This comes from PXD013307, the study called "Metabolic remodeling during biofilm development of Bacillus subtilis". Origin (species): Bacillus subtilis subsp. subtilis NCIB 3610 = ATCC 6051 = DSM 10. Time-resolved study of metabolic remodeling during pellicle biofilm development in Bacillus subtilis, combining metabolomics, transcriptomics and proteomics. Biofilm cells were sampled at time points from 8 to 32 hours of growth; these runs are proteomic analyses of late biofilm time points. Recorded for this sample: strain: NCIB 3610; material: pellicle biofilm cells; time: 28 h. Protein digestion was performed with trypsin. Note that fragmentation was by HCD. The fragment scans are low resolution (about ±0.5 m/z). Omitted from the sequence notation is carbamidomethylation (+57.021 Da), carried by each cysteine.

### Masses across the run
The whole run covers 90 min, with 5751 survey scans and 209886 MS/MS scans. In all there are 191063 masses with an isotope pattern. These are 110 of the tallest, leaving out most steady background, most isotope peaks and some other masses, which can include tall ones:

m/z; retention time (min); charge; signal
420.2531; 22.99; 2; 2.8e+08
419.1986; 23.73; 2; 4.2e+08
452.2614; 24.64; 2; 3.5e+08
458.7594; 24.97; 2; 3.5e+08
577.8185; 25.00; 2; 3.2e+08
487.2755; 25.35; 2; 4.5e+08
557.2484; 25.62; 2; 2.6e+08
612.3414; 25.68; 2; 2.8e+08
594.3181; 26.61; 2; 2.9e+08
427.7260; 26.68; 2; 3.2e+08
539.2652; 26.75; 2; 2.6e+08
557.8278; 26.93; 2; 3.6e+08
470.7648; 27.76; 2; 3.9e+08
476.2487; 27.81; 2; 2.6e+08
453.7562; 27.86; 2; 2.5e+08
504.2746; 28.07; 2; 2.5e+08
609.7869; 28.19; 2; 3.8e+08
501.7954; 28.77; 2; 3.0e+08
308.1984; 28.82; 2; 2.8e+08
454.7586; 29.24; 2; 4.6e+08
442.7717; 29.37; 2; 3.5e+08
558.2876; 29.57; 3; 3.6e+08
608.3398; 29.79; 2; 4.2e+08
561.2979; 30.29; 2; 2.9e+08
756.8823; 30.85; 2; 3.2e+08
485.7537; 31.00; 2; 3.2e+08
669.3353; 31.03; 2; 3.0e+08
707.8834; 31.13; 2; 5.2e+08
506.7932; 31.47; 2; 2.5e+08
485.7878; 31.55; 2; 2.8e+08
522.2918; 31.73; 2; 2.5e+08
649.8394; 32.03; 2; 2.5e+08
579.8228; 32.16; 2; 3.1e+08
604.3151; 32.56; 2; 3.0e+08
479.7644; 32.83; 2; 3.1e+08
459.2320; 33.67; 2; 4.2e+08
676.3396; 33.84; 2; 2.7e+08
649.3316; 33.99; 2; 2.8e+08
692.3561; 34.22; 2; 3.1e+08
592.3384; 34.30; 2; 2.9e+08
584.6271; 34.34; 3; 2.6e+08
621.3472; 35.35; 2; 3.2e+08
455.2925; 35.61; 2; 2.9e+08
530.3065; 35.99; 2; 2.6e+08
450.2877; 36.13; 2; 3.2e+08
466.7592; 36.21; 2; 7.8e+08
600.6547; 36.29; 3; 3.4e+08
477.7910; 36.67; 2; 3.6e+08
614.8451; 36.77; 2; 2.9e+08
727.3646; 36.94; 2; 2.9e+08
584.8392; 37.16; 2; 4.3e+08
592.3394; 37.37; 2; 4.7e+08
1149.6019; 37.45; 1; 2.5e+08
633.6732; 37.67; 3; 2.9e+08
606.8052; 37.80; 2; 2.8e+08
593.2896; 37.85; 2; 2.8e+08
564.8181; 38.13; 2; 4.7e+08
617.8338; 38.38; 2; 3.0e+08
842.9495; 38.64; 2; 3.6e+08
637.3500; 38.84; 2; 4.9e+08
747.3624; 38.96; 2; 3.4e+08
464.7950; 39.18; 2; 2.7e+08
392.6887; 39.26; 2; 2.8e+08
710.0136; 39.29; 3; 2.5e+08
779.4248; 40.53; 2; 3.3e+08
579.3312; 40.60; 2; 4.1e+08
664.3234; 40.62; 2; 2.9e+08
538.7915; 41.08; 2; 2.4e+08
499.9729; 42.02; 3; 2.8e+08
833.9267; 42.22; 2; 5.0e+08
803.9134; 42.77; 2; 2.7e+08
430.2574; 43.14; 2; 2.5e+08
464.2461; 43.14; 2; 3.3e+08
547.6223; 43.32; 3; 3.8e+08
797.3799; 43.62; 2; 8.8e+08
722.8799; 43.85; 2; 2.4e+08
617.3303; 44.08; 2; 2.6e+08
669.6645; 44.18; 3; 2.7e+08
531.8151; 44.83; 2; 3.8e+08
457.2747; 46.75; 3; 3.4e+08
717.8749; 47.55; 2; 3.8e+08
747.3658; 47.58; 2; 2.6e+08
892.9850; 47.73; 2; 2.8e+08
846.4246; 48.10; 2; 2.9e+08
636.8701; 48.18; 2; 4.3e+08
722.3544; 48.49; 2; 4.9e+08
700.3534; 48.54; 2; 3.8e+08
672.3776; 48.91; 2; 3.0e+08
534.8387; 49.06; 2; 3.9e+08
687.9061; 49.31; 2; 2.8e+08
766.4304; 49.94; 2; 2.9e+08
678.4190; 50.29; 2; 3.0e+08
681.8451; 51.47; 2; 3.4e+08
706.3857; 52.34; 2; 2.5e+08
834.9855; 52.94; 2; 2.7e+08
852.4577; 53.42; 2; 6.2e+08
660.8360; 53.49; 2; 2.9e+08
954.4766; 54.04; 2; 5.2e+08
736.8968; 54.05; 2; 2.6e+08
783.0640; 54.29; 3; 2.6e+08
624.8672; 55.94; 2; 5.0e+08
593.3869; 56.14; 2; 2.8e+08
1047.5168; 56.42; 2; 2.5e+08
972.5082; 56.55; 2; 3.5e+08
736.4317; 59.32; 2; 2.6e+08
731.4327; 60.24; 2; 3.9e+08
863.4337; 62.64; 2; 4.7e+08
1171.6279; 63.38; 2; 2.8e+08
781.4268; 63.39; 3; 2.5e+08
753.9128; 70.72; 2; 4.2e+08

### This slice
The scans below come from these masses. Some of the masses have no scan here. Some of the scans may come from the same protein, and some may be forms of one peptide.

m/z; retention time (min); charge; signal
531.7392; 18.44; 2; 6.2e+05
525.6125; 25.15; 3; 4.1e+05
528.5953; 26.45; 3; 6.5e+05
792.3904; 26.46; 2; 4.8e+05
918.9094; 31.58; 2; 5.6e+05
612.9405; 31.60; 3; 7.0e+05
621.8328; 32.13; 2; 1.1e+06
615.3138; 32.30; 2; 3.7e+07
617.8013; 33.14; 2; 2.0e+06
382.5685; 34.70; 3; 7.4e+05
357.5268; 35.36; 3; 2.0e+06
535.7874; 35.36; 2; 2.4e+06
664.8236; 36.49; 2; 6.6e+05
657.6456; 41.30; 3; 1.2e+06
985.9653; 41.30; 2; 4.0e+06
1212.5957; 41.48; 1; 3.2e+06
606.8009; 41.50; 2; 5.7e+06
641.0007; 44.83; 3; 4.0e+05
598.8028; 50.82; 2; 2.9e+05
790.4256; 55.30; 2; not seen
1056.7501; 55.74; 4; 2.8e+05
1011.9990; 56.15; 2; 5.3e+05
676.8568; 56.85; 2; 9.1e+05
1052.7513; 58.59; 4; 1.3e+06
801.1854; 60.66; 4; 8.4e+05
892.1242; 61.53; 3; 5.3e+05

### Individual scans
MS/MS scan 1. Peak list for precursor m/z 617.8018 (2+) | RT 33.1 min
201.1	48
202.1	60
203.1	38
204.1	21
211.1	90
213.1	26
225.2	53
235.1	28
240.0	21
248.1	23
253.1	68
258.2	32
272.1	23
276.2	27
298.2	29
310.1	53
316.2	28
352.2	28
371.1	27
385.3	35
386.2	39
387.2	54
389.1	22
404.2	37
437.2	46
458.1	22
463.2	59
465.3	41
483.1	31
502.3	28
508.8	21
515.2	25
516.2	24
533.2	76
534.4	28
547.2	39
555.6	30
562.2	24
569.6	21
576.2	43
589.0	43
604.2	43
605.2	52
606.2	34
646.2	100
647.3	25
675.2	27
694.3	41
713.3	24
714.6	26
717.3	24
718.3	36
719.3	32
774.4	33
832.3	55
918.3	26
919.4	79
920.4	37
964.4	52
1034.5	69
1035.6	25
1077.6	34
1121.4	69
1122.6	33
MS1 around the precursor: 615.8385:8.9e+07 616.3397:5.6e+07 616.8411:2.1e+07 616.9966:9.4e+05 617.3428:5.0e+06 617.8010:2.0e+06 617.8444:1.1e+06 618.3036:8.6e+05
Peak annotations: 276.2: y2, 404.2: y3, 533.2: y4, 646.2: y5, 832.3: y6, 919.4: y7, 1034.5: y8, 1121.4: y9, 201.1: b2, 316.2: b3, 515.2: y4-H2O, 508.8: y8-H2O^2+, 298.2: b3-H2O, 534.4: y4 isotope, 647.3: y5 isotope, 920.4: y7 isotope, 1035.6: y8 isotope, 1122.6: y9 isotope
Ranked matches:
- LSDSWIEQEK [0.99]
From: Uncharacterized protein YqgT (yqgT, P54497)

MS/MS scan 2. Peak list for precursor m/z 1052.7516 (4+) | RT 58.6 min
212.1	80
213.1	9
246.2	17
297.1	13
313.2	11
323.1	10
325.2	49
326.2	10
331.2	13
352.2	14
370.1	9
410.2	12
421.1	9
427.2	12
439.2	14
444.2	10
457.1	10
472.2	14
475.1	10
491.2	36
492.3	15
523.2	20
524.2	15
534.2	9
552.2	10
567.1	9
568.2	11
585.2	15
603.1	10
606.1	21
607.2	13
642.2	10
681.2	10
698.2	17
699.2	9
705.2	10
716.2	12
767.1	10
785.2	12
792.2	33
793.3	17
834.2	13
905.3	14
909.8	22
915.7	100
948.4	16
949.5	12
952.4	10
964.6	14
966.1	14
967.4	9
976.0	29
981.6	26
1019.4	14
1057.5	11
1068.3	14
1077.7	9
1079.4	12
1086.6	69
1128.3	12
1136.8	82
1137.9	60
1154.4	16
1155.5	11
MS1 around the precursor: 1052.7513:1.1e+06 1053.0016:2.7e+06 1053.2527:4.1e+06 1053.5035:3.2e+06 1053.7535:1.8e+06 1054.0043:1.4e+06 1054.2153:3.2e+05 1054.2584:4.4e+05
Peak annotations: 246.2: y2, 491.2: y4, 606.1: y5, 705.2: y6, 792.2: y7, 905.3: y8, 1068.3: y9, 964.6: y16^2+, 1057.5: y18^2+, 1136.8: y20^2+, 331.2: b4, 475.1: b6, 603.1: b7, 716.2: b8, 1154.4: b12, 1019.4: b20^2+, 370.1: b5-H2O, 457.1: b6-H2O, 585.2: b7-H2O, 698.2: b8-H2O, 785.2: b9-H2O, 948.4: b10-H2O, 1079.4: b11-H2O, 492.3: y4 isotope, 699.2: b8-H2O isotope, 793.3: y7 isotope, 949.5: b10-H2O isotope, 1155.5: b12 isotope
Ranked matches:
- GGTDGSQLSYMGLPTPNIFTGGENFHGKFEYISVDNMVK [0.99]
From: Peptidase T (pepT, P55179)

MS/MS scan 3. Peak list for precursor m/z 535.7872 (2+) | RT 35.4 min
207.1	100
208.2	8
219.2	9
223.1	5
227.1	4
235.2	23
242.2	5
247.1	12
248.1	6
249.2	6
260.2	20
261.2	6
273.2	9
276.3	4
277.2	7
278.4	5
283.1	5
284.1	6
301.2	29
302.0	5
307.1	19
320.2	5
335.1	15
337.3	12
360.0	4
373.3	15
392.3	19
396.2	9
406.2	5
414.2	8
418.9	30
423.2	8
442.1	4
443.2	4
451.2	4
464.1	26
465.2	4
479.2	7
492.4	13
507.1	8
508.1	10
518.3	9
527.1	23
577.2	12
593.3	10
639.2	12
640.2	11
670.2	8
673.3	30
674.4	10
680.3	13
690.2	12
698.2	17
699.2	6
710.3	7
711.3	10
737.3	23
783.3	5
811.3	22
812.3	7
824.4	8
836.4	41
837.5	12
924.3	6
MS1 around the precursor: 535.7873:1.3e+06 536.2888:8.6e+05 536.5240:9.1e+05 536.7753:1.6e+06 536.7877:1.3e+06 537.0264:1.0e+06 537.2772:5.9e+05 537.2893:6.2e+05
Peak annotations: 260.2: y2, 373.3: y3, 673.3: y5, 337.3: y5^2+, 836.4: y6, 418.9: y6^2+, 492.4: y7^2+, 235.2: b2, 698.2: b5, 811.3: b6, 924.3: b7, 242.2: y2-H2O, 680.3: b5-H2O, 207.1: a2, 783.3: a6, 674.4: y5 isotope, 699.2: b5 isotope, 812.3: b6 isotope, 837.5: y6 isotope
Ranked matches:
- SFYHYLLK [0.99]
From: UPF0346 protein YozE (yozE, O31864)

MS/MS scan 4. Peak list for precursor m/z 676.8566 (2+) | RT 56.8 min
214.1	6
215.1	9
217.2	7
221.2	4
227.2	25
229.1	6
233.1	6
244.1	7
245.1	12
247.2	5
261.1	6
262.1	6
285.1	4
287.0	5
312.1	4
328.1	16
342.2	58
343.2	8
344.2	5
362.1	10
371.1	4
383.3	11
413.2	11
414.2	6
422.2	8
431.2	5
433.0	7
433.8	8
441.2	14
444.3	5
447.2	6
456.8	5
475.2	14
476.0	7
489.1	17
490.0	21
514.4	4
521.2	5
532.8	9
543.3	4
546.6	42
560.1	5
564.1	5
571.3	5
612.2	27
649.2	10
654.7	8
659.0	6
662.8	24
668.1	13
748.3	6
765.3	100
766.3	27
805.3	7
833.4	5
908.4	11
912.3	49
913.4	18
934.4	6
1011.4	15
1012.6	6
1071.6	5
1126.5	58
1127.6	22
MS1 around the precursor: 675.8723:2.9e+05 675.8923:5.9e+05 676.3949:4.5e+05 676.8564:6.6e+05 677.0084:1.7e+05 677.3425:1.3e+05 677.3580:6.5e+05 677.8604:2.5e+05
Peak annotations: 422.2: y3, 521.2: y4, 765.3: y6, 383.3: y6^2+, 912.3: y7, 456.8: y7^2+, 1011.4: y8, 1126.5: y9, 227.2: b2, 342.2: b3, 441.2: b4, 748.3: y6-NH3, 413.2: a4, 766.3: y6 isotope, 1127.6: y9 isotope
Ranked matches:
- IIDVFPFVSCR [0.99]
From: Uncharacterized protein YqgT (yqgT, P54497)

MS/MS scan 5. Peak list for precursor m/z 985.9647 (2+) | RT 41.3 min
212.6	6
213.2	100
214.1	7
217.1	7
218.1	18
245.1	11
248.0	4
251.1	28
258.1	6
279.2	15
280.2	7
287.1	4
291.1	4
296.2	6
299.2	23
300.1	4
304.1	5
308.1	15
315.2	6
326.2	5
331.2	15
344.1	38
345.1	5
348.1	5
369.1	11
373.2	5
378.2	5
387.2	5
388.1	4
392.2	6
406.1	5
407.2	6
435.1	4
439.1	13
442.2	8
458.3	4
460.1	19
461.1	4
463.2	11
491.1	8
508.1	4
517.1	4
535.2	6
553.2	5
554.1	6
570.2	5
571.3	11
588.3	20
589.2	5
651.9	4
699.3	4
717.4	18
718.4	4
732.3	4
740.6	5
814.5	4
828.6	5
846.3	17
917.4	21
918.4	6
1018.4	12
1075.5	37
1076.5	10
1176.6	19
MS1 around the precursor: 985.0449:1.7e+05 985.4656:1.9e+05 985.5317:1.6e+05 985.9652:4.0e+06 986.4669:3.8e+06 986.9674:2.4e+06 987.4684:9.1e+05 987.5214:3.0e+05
Peak annotations: 218.1: y2, 331.2: y3, 460.1: y4, 588.3: y5, 717.4: y6, 846.3: y7, 917.4: y8, 1018.4: y9, 1075.5: y10, 1176.6: y11, 814.5: y15^2+, 213.2: b2, 344.1: b3, 491.1: b4, 442.2: y4-H2O, 570.2: y5-H2O, 571.3: y5-NH3, 699.3: y6-H2O, 326.2: b3-H2O, 463.2: a4, 461.1: y4 isotope, 589.2: y5 isotope, 718.4: y6 isotope, 918.4: y8 isotope, 1076.5: y10 isotope
Ranked matches:
- VLMFCSGTGTAEEQELAK [0.99]
From: Uncharacterized protein YwjG (ywjG, P06629)

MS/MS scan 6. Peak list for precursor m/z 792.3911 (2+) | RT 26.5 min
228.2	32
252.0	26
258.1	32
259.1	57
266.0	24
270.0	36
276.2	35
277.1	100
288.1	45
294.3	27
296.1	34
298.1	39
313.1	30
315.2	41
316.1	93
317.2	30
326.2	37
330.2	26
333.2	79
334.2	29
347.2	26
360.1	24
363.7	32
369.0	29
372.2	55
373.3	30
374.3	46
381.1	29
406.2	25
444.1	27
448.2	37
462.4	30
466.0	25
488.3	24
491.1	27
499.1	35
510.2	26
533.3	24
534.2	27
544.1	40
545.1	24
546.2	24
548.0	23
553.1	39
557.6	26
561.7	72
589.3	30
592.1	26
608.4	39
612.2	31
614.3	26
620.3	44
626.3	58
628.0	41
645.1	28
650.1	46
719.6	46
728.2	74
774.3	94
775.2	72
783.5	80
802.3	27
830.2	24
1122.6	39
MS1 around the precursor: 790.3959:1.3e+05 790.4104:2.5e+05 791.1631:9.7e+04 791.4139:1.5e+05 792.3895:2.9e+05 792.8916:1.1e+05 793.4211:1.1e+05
Peak annotations: 333.2: y2, 462.4: y3, 614.3: y9^2+, 228.2: b2, 650.1: b5, 1122.6: b9, 315.2: y2-H2O, 444.1: y3-H2O, 783.5: prec-H2O^2+
Ranked matches:
- LNEHRPNFNEWK [0.95]
From: Uncharacterized protein YqgT (yqgT, P54497)

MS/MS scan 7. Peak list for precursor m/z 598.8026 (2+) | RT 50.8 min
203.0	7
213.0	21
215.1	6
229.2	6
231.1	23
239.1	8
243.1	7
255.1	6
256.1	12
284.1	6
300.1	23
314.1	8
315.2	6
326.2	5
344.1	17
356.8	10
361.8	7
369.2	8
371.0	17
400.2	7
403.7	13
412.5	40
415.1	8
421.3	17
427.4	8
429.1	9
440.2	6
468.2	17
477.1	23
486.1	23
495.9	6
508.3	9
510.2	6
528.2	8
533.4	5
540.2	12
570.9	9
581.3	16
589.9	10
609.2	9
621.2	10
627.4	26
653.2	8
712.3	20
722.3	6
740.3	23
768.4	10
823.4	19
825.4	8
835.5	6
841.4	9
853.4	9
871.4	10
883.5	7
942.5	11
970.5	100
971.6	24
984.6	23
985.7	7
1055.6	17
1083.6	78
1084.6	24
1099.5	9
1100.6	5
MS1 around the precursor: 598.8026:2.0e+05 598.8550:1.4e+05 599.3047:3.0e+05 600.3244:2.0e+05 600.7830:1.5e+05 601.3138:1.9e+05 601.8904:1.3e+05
Peak annotations: none
Ranked matches: no confident match

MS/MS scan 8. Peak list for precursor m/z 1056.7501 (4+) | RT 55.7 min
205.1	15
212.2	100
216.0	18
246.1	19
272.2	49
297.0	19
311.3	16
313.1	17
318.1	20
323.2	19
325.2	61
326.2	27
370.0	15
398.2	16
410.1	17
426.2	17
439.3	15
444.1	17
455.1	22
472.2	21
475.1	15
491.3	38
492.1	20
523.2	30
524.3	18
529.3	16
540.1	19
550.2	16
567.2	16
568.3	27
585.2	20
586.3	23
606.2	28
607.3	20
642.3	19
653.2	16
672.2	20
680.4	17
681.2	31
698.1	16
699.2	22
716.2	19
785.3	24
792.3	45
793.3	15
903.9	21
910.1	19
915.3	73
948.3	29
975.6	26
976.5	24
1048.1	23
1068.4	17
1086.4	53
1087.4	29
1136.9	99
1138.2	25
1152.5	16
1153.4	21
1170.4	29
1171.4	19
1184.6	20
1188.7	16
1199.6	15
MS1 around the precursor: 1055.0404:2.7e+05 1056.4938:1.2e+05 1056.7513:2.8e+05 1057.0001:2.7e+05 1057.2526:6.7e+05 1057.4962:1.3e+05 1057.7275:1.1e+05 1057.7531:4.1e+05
Relative to scan 2, this peptide measures about 15.99 Da heavier. The peaks in common include that scan's b6, b8, y2, y4, y5, y7, y9 and y20^2+. Moved by the same mass: that scan's b12 to 1170.4.
Peak annotations: 246.1: y2, 491.3: y4, 606.2: y5, 792.3: y7, 1068.4: y9, 1086.4: y19^2+, 1136.9: y20^2+, 915.3: y24^3+, 216.0: b3, 475.1: b6, 716.2: b8, 1170.4: b12, 313.1: b4-H2O, 370.0: b5-H2O, 585.2: b7-H2O, 698.1: b8-H2O, 699.2: b8-NH3, 785.3: b9-H2O, 948.3: b10-H2O, 1152.5: b12-H2O, 1153.4: b12-NH3, 793.3: y7 isotope, 1171.4: b12 isotope
Ranked matches:
- GGTDGSQLSYM[Oxidation]GLPTPNIFTGGENFHGKFEYISVDNMVK [0.90]
From: Peptidase T (pepT, P55179)

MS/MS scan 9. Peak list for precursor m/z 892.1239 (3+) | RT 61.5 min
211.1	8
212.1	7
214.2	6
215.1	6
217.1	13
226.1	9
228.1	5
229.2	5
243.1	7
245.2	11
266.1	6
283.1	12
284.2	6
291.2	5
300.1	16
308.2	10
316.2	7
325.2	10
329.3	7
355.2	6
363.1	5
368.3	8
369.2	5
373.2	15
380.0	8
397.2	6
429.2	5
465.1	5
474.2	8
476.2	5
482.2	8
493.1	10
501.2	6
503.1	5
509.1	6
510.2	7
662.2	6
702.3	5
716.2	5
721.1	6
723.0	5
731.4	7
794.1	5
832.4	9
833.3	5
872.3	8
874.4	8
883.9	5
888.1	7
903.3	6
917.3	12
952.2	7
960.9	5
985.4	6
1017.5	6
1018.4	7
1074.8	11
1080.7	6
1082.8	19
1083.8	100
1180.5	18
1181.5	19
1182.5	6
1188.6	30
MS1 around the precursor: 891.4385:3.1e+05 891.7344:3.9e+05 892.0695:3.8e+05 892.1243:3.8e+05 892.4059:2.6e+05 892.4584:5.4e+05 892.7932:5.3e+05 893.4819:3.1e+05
Peak annotations: 474.2: y3, 731.4: y6, 832.4: y7, 903.3: y8, 1017.5: y9, 1180.5: y10, 960.9: y16^2+, 1082.8: y18^2+, 300.1: b3, 397.2: b4, 510.2: b5, 283.1: b3-NH3, 493.1: b5-NH3, 482.2: a5, 833.3: y7 isotope
Ranked matches:
- GQNPLPFQQFSHIYNATSGILWR [0.99]
From: Uncharacterized protein YqgT (yqgT, P54497)

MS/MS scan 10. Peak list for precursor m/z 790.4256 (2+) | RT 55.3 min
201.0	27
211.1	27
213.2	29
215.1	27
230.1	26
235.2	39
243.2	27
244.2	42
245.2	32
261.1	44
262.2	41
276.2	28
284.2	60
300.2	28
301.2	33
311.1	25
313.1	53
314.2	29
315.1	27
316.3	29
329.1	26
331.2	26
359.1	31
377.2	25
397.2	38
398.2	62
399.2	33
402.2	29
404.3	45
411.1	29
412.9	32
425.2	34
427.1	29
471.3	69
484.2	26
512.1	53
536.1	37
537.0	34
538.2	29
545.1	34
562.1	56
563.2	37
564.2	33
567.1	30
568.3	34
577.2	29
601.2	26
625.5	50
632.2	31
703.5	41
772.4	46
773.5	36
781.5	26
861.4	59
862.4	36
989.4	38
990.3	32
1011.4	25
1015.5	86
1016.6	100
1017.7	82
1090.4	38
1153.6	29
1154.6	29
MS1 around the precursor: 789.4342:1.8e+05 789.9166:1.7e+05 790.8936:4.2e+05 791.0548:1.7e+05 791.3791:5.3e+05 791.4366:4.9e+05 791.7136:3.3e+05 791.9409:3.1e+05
Peak annotations: none
Ranked matches: unassigned

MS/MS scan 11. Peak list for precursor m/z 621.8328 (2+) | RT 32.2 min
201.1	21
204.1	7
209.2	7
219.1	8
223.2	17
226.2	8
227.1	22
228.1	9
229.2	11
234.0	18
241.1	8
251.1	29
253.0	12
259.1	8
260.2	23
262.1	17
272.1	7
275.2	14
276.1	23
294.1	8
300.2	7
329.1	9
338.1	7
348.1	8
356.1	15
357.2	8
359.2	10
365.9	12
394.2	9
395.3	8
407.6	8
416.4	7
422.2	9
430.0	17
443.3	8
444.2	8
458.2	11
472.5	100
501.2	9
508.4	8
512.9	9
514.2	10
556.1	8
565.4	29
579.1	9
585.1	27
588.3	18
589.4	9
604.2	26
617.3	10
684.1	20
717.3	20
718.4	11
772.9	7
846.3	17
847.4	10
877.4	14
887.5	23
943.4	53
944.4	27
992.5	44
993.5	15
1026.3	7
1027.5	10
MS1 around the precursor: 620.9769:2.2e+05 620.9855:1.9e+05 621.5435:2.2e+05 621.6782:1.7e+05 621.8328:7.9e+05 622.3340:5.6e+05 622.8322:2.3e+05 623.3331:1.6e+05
Peak annotations: 260.2: y2, 359.2: y3, 430.0: y4, 501.2: y5, 588.3: y6, 717.3: y7, 846.3: y8, 943.4: y9, 472.5: y9^2+, 300.2: b3, 272.1: a3, 589.4: y6 isotope, 718.4: y7 isotope, 847.4: y8 isotope, 944.4: y9 isotope
Ranked matches:
- GLEPEESAAVIK [0.99]
From: Uncharacterized protein YqgT (yqgT, P54497)

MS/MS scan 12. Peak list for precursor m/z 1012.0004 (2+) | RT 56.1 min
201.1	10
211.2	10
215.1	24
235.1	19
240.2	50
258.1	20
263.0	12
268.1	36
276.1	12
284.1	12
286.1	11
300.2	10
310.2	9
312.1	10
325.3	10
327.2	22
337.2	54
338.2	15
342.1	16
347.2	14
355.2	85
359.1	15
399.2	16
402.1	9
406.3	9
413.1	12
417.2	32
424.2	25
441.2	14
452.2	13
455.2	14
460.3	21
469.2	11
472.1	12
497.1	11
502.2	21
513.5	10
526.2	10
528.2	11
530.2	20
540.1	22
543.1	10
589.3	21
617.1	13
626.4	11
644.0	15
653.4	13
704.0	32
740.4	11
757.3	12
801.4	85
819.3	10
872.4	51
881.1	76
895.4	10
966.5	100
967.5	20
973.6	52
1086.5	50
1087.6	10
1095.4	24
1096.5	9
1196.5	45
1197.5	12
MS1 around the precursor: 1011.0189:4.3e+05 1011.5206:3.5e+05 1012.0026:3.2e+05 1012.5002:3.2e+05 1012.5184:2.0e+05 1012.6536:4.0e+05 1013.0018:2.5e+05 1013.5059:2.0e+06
Peak annotations: 469.2: y3, 540.1: y4, 653.4: y5, 740.4: y6, 966.5: y8, 1095.4: y9, 1196.5: y10, 704.0: y12^2+, 881.1: y16^2+, 263.0: b2, 417.2: b4, 530.2: b5, 617.1: b6, 452.2: y3-NH3, 342.1: b3-H2O, 399.2: b4-H2O, 235.1: a2, 502.2: a5, 589.3: a6, 967.5: y8 isotope, 1096.5: y9 isotope, 1197.5: y10 isotope
Ranked matches:
- DFPGISPLTEPESIAMYR [0.99]
From: Uncharacterized protein YqgT (yqgT, P54497)

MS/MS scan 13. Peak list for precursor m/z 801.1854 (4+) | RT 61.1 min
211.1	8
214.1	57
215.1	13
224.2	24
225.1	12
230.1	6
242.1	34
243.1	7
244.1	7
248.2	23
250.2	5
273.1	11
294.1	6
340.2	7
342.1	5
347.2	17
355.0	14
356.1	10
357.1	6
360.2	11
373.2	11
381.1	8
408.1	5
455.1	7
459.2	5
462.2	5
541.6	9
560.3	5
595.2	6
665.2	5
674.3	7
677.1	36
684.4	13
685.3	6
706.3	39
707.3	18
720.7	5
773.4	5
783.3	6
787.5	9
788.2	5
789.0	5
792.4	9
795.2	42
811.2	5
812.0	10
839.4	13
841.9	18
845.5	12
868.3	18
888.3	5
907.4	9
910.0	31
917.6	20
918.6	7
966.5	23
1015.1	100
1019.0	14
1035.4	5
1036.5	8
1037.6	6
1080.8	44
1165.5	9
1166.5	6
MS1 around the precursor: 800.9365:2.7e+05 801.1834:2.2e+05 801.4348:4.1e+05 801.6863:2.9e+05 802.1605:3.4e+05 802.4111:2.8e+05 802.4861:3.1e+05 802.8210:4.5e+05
Peak annotations: none
Ranked matches: unidentified

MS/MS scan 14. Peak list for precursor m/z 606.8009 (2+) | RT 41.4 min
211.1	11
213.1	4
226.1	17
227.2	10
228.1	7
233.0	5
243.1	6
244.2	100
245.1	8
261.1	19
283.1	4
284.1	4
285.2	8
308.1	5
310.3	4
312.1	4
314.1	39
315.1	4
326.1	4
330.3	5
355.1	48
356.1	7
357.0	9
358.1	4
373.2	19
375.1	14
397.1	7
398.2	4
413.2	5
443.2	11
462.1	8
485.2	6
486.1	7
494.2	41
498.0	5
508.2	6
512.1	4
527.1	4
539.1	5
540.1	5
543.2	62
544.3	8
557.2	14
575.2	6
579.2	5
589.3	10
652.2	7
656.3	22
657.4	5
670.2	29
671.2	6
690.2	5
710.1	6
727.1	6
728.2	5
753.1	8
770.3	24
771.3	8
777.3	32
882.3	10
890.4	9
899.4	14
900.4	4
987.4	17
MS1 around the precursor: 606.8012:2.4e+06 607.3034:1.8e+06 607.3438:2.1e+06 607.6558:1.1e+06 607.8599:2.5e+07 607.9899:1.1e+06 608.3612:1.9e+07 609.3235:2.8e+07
Peak annotations: 244.2: y2, 373.2: y3, 543.2: y5, 656.3: y6, 770.3: y7, 899.4: y8, 314.1: b3, 443.2: b4, 557.2: b5, 670.2: b6, 226.1: y2-H2O, 355.1: y3-H2O, 539.1: b5-H2O, 652.2: b6-H2O, 544.3: y5 isotope, 657.4: y6 isotope, 671.2: b6 isotope, 771.3: y7 isotope, 900.4: y8 isotope
Ranked matches:
- [Gln->pyro-Glu]-QAMENLGIEPK [0.99]
From: Peptidase T (pepT, P55179)

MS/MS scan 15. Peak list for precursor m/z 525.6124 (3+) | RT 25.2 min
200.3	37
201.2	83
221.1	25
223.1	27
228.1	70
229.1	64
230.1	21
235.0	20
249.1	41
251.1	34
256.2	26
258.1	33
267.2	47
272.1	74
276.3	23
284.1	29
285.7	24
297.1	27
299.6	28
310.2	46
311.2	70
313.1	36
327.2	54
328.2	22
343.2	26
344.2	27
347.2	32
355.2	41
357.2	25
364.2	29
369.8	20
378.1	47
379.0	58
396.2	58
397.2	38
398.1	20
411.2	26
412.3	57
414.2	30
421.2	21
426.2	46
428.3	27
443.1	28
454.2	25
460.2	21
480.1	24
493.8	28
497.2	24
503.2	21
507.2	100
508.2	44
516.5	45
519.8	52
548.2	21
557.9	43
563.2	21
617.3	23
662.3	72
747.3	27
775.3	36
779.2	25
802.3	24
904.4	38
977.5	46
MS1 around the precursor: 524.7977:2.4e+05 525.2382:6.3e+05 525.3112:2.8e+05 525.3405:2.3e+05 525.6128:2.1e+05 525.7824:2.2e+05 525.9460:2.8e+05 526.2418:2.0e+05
Peak annotations: 503.2: y4, 617.3: y5, 977.5: y9, 557.9: y10^2+, 251.1: b2, 364.2: b3, 299.6: b5^2+, 379.0: b7^2+, 414.2: b8^2+, 369.8: b7-H2O^2+, 223.1: a2, 480.1: b9^2+ or y13^3+, 519.8: prec-H2O^3+
Ranked matches:
- HLIPHGTAMNNTIR [0.99]
From: Uncharacterized MFS-type transporter YcnB (ycnB, P94422)

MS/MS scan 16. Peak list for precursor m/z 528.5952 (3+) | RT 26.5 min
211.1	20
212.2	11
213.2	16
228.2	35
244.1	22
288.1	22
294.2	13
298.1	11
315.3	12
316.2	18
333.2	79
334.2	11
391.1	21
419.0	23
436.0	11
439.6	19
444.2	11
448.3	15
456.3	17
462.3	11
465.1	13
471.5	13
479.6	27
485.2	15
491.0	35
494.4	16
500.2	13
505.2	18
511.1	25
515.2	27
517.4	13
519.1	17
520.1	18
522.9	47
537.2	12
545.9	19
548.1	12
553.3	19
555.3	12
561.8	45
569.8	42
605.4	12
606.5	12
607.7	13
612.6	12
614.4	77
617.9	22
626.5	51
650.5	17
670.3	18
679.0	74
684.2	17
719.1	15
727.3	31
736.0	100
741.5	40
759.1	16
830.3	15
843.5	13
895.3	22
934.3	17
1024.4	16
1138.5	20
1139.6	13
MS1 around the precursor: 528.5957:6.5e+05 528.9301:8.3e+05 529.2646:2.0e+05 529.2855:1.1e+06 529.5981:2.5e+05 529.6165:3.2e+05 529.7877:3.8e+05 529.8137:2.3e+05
The same neutral mass as scan 6, at another charge and at about the same time. Shared peaks include that scan's b2, b5, y2, y3 and y9^2+.
Peak annotations: 333.2: y2, 462.3: y3, 934.3: y7, 545.9: y8^2+, 614.4: y9^2+, 679.0: y10^2+, 736.0: y11^2+, 491.0: y11^3+, 228.2: b2, 494.4: b4, 650.5: b5, 561.8: b9^2+, 626.5: b10^2+, 315.3: y2-H2O, 316.2: y2-NH3, 444.2: y3-H2O, 211.1: b2-NH3, 843.5: b7-H2O, 522.9: prec-H2O^3+
Ranked matches:
- LNEHRPNFNEWK [0.99]
From: Uncharacterized protein YqgT (yqgT, P54497)

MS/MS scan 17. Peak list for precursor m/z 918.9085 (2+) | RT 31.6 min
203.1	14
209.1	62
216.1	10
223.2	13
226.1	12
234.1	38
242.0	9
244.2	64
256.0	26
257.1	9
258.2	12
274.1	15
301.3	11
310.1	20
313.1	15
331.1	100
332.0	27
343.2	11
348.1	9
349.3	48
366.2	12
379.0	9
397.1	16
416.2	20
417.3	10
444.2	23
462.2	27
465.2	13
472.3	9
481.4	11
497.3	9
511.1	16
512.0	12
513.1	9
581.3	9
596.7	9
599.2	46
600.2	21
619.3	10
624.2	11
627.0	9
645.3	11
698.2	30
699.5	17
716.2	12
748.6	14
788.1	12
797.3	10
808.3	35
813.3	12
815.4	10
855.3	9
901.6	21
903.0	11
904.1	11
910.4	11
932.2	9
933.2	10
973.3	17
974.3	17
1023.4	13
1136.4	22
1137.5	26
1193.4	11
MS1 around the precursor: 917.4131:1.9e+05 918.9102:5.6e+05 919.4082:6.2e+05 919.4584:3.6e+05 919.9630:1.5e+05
Peak annotations: 234.1: y2, 349.3: y3, 462.2: y4, 599.2: y5, 813.3: y7, 973.3: y8, 1136.4: y9, 203.1: b2, 274.1: b3, 331.1: b4, 444.2: b5, 581.3: y5-H2O, 256.0: b3-H2O, 313.1: b4-H2O, 416.2: a5, 600.2: y5 isotope
Ranked matches:
- DSAGIEQYCDVHIDSK [0.99]
From: Uncharacterized protein YwjG (ywjG, P06629)

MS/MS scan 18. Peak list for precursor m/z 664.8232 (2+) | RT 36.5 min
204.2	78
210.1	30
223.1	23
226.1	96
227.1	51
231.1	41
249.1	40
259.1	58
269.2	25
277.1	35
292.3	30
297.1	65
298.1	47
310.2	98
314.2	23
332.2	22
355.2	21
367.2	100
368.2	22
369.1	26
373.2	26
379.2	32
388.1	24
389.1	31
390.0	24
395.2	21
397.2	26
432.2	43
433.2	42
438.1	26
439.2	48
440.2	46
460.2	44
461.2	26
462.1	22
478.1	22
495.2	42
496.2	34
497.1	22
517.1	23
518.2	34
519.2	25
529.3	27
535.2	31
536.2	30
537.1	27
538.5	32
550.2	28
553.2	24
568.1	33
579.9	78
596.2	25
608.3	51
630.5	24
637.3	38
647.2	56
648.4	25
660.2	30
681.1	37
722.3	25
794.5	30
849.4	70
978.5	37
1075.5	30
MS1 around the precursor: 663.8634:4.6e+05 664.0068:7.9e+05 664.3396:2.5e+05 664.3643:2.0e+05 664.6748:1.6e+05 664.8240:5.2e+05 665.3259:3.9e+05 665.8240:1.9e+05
Peak annotations: 310.2: y2, 681.1: y6, 794.5: y7, 277.1: b2, 535.2: b4, 259.1: b2-H2O, 388.1: b3-H2O, 517.1: b4-H2O, 249.1: a2
Ranked matches:
- EFEELSGNIYK [0.99]
From: Uncharacterized protein YqgT (yqgT, P54497)

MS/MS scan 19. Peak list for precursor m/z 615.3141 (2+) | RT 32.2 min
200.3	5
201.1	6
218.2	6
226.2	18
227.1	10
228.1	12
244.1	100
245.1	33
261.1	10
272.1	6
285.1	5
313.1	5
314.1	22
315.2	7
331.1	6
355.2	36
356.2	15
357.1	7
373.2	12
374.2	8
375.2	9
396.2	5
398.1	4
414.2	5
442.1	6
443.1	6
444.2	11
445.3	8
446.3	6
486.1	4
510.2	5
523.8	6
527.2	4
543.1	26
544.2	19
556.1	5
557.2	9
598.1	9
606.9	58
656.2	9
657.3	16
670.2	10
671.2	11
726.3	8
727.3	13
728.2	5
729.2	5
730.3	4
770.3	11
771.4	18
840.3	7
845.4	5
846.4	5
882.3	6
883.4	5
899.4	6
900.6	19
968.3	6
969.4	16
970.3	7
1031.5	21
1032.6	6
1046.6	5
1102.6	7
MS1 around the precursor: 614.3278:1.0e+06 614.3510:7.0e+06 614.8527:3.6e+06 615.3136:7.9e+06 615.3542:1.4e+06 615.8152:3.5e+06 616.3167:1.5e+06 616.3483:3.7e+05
Against scan 14, this peptide measures about 17.03 Da heavier. Recurring here: that scan's y2, y3, y5, y6, y7 and y8. Moved by the same mass: that scan's b3 to 331.1.
Peak annotations: 244.1: y2, 373.2: y3, 486.1: y4, 543.1: y5, 272.1: y5^2+, 656.2: y6, 770.3: y7, 899.4: y8, 331.1: b3, 226.2: y2-H2O, 355.2: y3-H2O, 882.3: y8-NH3, 313.1: b3-H2O, 314.1: b3-NH3, 442.1: b4-H2O, 443.1: b4-NH3, 556.1: b5-H2O, 557.2: b5-NH3, 670.2: b6-NH3, 726.3: b7-H2O, 727.3: b7-NH3, 840.3: b8-NH3, 968.3: b9-H2O, 969.4: b9-NH3, 728.2: b7-NH3 isotope, 970.3: b9-NH3 isotope
Ranked matches:
- QAMENLGIEPK [0.99]
From: Peptidase T (pepT, P55179)

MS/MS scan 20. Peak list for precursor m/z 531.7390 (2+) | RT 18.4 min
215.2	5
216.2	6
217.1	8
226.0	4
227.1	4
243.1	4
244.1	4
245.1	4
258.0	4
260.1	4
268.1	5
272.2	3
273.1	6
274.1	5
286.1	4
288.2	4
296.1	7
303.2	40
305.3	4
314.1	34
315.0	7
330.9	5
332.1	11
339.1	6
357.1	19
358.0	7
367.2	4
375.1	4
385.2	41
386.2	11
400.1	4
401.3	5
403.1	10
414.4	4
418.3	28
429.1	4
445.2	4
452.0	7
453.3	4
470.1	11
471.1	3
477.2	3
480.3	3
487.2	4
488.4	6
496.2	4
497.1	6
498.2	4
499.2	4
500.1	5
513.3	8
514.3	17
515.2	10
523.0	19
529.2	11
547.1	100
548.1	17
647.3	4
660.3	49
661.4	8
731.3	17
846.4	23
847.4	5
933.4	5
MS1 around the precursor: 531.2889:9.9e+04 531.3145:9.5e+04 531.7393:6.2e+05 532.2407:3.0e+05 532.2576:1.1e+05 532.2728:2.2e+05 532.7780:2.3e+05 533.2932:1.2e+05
Peak annotations: 303.2: y3, 418.3: y4, 547.1: y5, 660.3: y6, 731.3: y7, 846.4: y8, 933.4: y9, 217.1: b2, 332.1: b3, 403.1: b4, 286.1: y3-NH3, 529.2: y5-H2O, 314.1: b3-H2O, 385.2: b4-H2O, 375.1: a4, 523.0: prec-H2O^2+, 386.2: b4-H2O isotope, 548.1: y5 isotope, 661.4: y6 isotope, 847.4: y8 isotope
Ranked matches:
- ESDAIEDGAR [0.99]
From: Uncharacterized protein YwjG (ywjG, P06629)

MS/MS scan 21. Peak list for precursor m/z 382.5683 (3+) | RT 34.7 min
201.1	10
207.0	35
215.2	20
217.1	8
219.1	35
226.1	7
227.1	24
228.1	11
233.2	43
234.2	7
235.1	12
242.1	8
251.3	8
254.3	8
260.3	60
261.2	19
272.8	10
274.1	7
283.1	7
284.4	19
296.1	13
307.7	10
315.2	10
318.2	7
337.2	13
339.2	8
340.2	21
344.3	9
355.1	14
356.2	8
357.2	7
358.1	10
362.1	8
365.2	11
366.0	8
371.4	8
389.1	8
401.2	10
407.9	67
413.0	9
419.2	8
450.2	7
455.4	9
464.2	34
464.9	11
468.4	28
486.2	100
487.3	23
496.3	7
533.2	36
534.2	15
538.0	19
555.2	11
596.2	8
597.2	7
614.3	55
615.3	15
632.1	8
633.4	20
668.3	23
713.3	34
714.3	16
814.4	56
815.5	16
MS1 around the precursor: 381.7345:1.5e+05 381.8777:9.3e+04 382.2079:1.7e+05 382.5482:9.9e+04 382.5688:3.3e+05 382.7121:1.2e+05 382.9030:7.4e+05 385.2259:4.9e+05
Peak annotations: 260.3: y2, 389.1: y3, 486.2: y4, 614.3: y5, 307.7: y5^2+, 713.3: y6, 814.4: y7, 407.9: y7^2+, 464.2: y8^2+, 538.0: y9^2+, 219.1: b2, 242.1: y2-H2O, 201.1: b2-H2O, 487.3: y4 isotope, 615.3: y5 isotope, 714.3: y6 isotope, 815.5: y7 isotope
Ranked matches:
- AFITVKPEIK [0.98]
From: Uncharacterized protein YqgT (yqgT, P54497)

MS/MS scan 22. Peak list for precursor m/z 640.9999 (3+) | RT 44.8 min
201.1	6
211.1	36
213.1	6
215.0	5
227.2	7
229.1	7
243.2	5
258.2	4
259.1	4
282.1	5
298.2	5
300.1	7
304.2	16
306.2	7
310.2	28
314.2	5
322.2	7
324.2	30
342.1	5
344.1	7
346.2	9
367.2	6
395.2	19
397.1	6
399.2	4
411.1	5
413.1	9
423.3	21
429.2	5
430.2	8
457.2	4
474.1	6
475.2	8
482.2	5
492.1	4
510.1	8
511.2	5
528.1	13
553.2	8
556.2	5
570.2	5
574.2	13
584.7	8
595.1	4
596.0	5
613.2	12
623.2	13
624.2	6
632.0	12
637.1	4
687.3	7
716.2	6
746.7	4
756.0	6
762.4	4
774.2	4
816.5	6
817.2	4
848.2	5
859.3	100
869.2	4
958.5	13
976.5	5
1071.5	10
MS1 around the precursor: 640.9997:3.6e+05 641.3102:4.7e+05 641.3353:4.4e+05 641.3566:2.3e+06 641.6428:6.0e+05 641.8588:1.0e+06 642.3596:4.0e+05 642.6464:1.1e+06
Peak annotations: 310.2: y2, 367.2: y3, 553.2: y4, 716.2: y5, 958.5: y7, 687.3: y11^2+, 756.0: y12^2+, 848.2: y14^2+, 227.2: b2, 298.2: b3
Ranked matches:
- LLALHTQGEEIYWGYK [0.99]
From: Uncharacterized protein YqgT (yqgT, P54497)

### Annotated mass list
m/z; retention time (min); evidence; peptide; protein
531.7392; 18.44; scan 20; ESDAIEDGAR; ywjG
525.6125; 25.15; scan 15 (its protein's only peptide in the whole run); HLIPHGTAMNNTIR; ycnB (rests on one peptide)
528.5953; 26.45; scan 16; LNEHRPNFNEWK; yqgT
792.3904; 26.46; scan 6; LNEHRPNFNEWK; yqgT
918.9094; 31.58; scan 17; DSAGIEQYCDVHIDSK; ywjG
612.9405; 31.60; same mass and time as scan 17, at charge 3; DSAGIEQYCDVHIDSK; ywjG
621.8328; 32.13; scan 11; GLEPEESAAVIK; yqgT
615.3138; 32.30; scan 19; QAMENLGIEPK; pepT
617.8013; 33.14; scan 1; LSDSWIEQEK; yqgT
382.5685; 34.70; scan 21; AFITVKPEIK; yqgT
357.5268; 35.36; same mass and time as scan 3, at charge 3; SFYHYLLK; yozE
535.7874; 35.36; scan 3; SFYHYLLK; yozE
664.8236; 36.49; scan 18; EFEELSGNIYK; yqgT
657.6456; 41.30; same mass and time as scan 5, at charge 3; VLMFCSGTGTAEEQELAK; ywjG
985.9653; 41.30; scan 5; VLMFCSGTGTAEEQELAK; ywjG
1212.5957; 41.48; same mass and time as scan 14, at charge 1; [Gln->pyro-Glu]-QAMENLGIEPK; pepT
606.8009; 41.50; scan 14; [Gln->pyro-Glu]-QAMENLGIEPK; pepT
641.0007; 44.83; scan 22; LLALHTQGEEIYWGYK; yqgT
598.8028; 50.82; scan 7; unassigned; -
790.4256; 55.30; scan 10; unassigned; -
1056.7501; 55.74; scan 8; GGTDGSQLSYM[Oxidation]GLPTPNIFTGGENFHGKFEYISVDNMVK; pepT
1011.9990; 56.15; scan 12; DFPGISPLTEPESIAMYR; yqgT
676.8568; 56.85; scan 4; IIDVFPFVSCR; yqgT
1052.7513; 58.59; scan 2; GGTDGSQLSYMGLPTPNIFTGGENFHGKFEYISVDNMVK; pepT
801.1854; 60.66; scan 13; unassigned; -
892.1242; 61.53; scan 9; GQNPLPFQQFSHIYNATSGILWR; yqgT

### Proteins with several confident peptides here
- Scans 1, 4, 6, 9, 11, 12, 16, 18, 21 and 22: 9 peptides of Uncharacterized protein YqgT (yqgT, P54497). These scans cover residues 3-12, 73-82, 96-106, 210-221, 252-269, 279-317 and 348-370 of its 376 residues.
- Scans 2, 8, 14 and 19: 2 peptides of Peptidase T (pepT, P55179). These scans cover residues 340-350 and 356-394 of its 410 residues.
- Scans 5, 17 and 20: 3 peptides of Uncharacterized protein YwjG (ywjG, P06629). These scans cover residues 20-29, 82-99 and 117-132 of its 173 residues.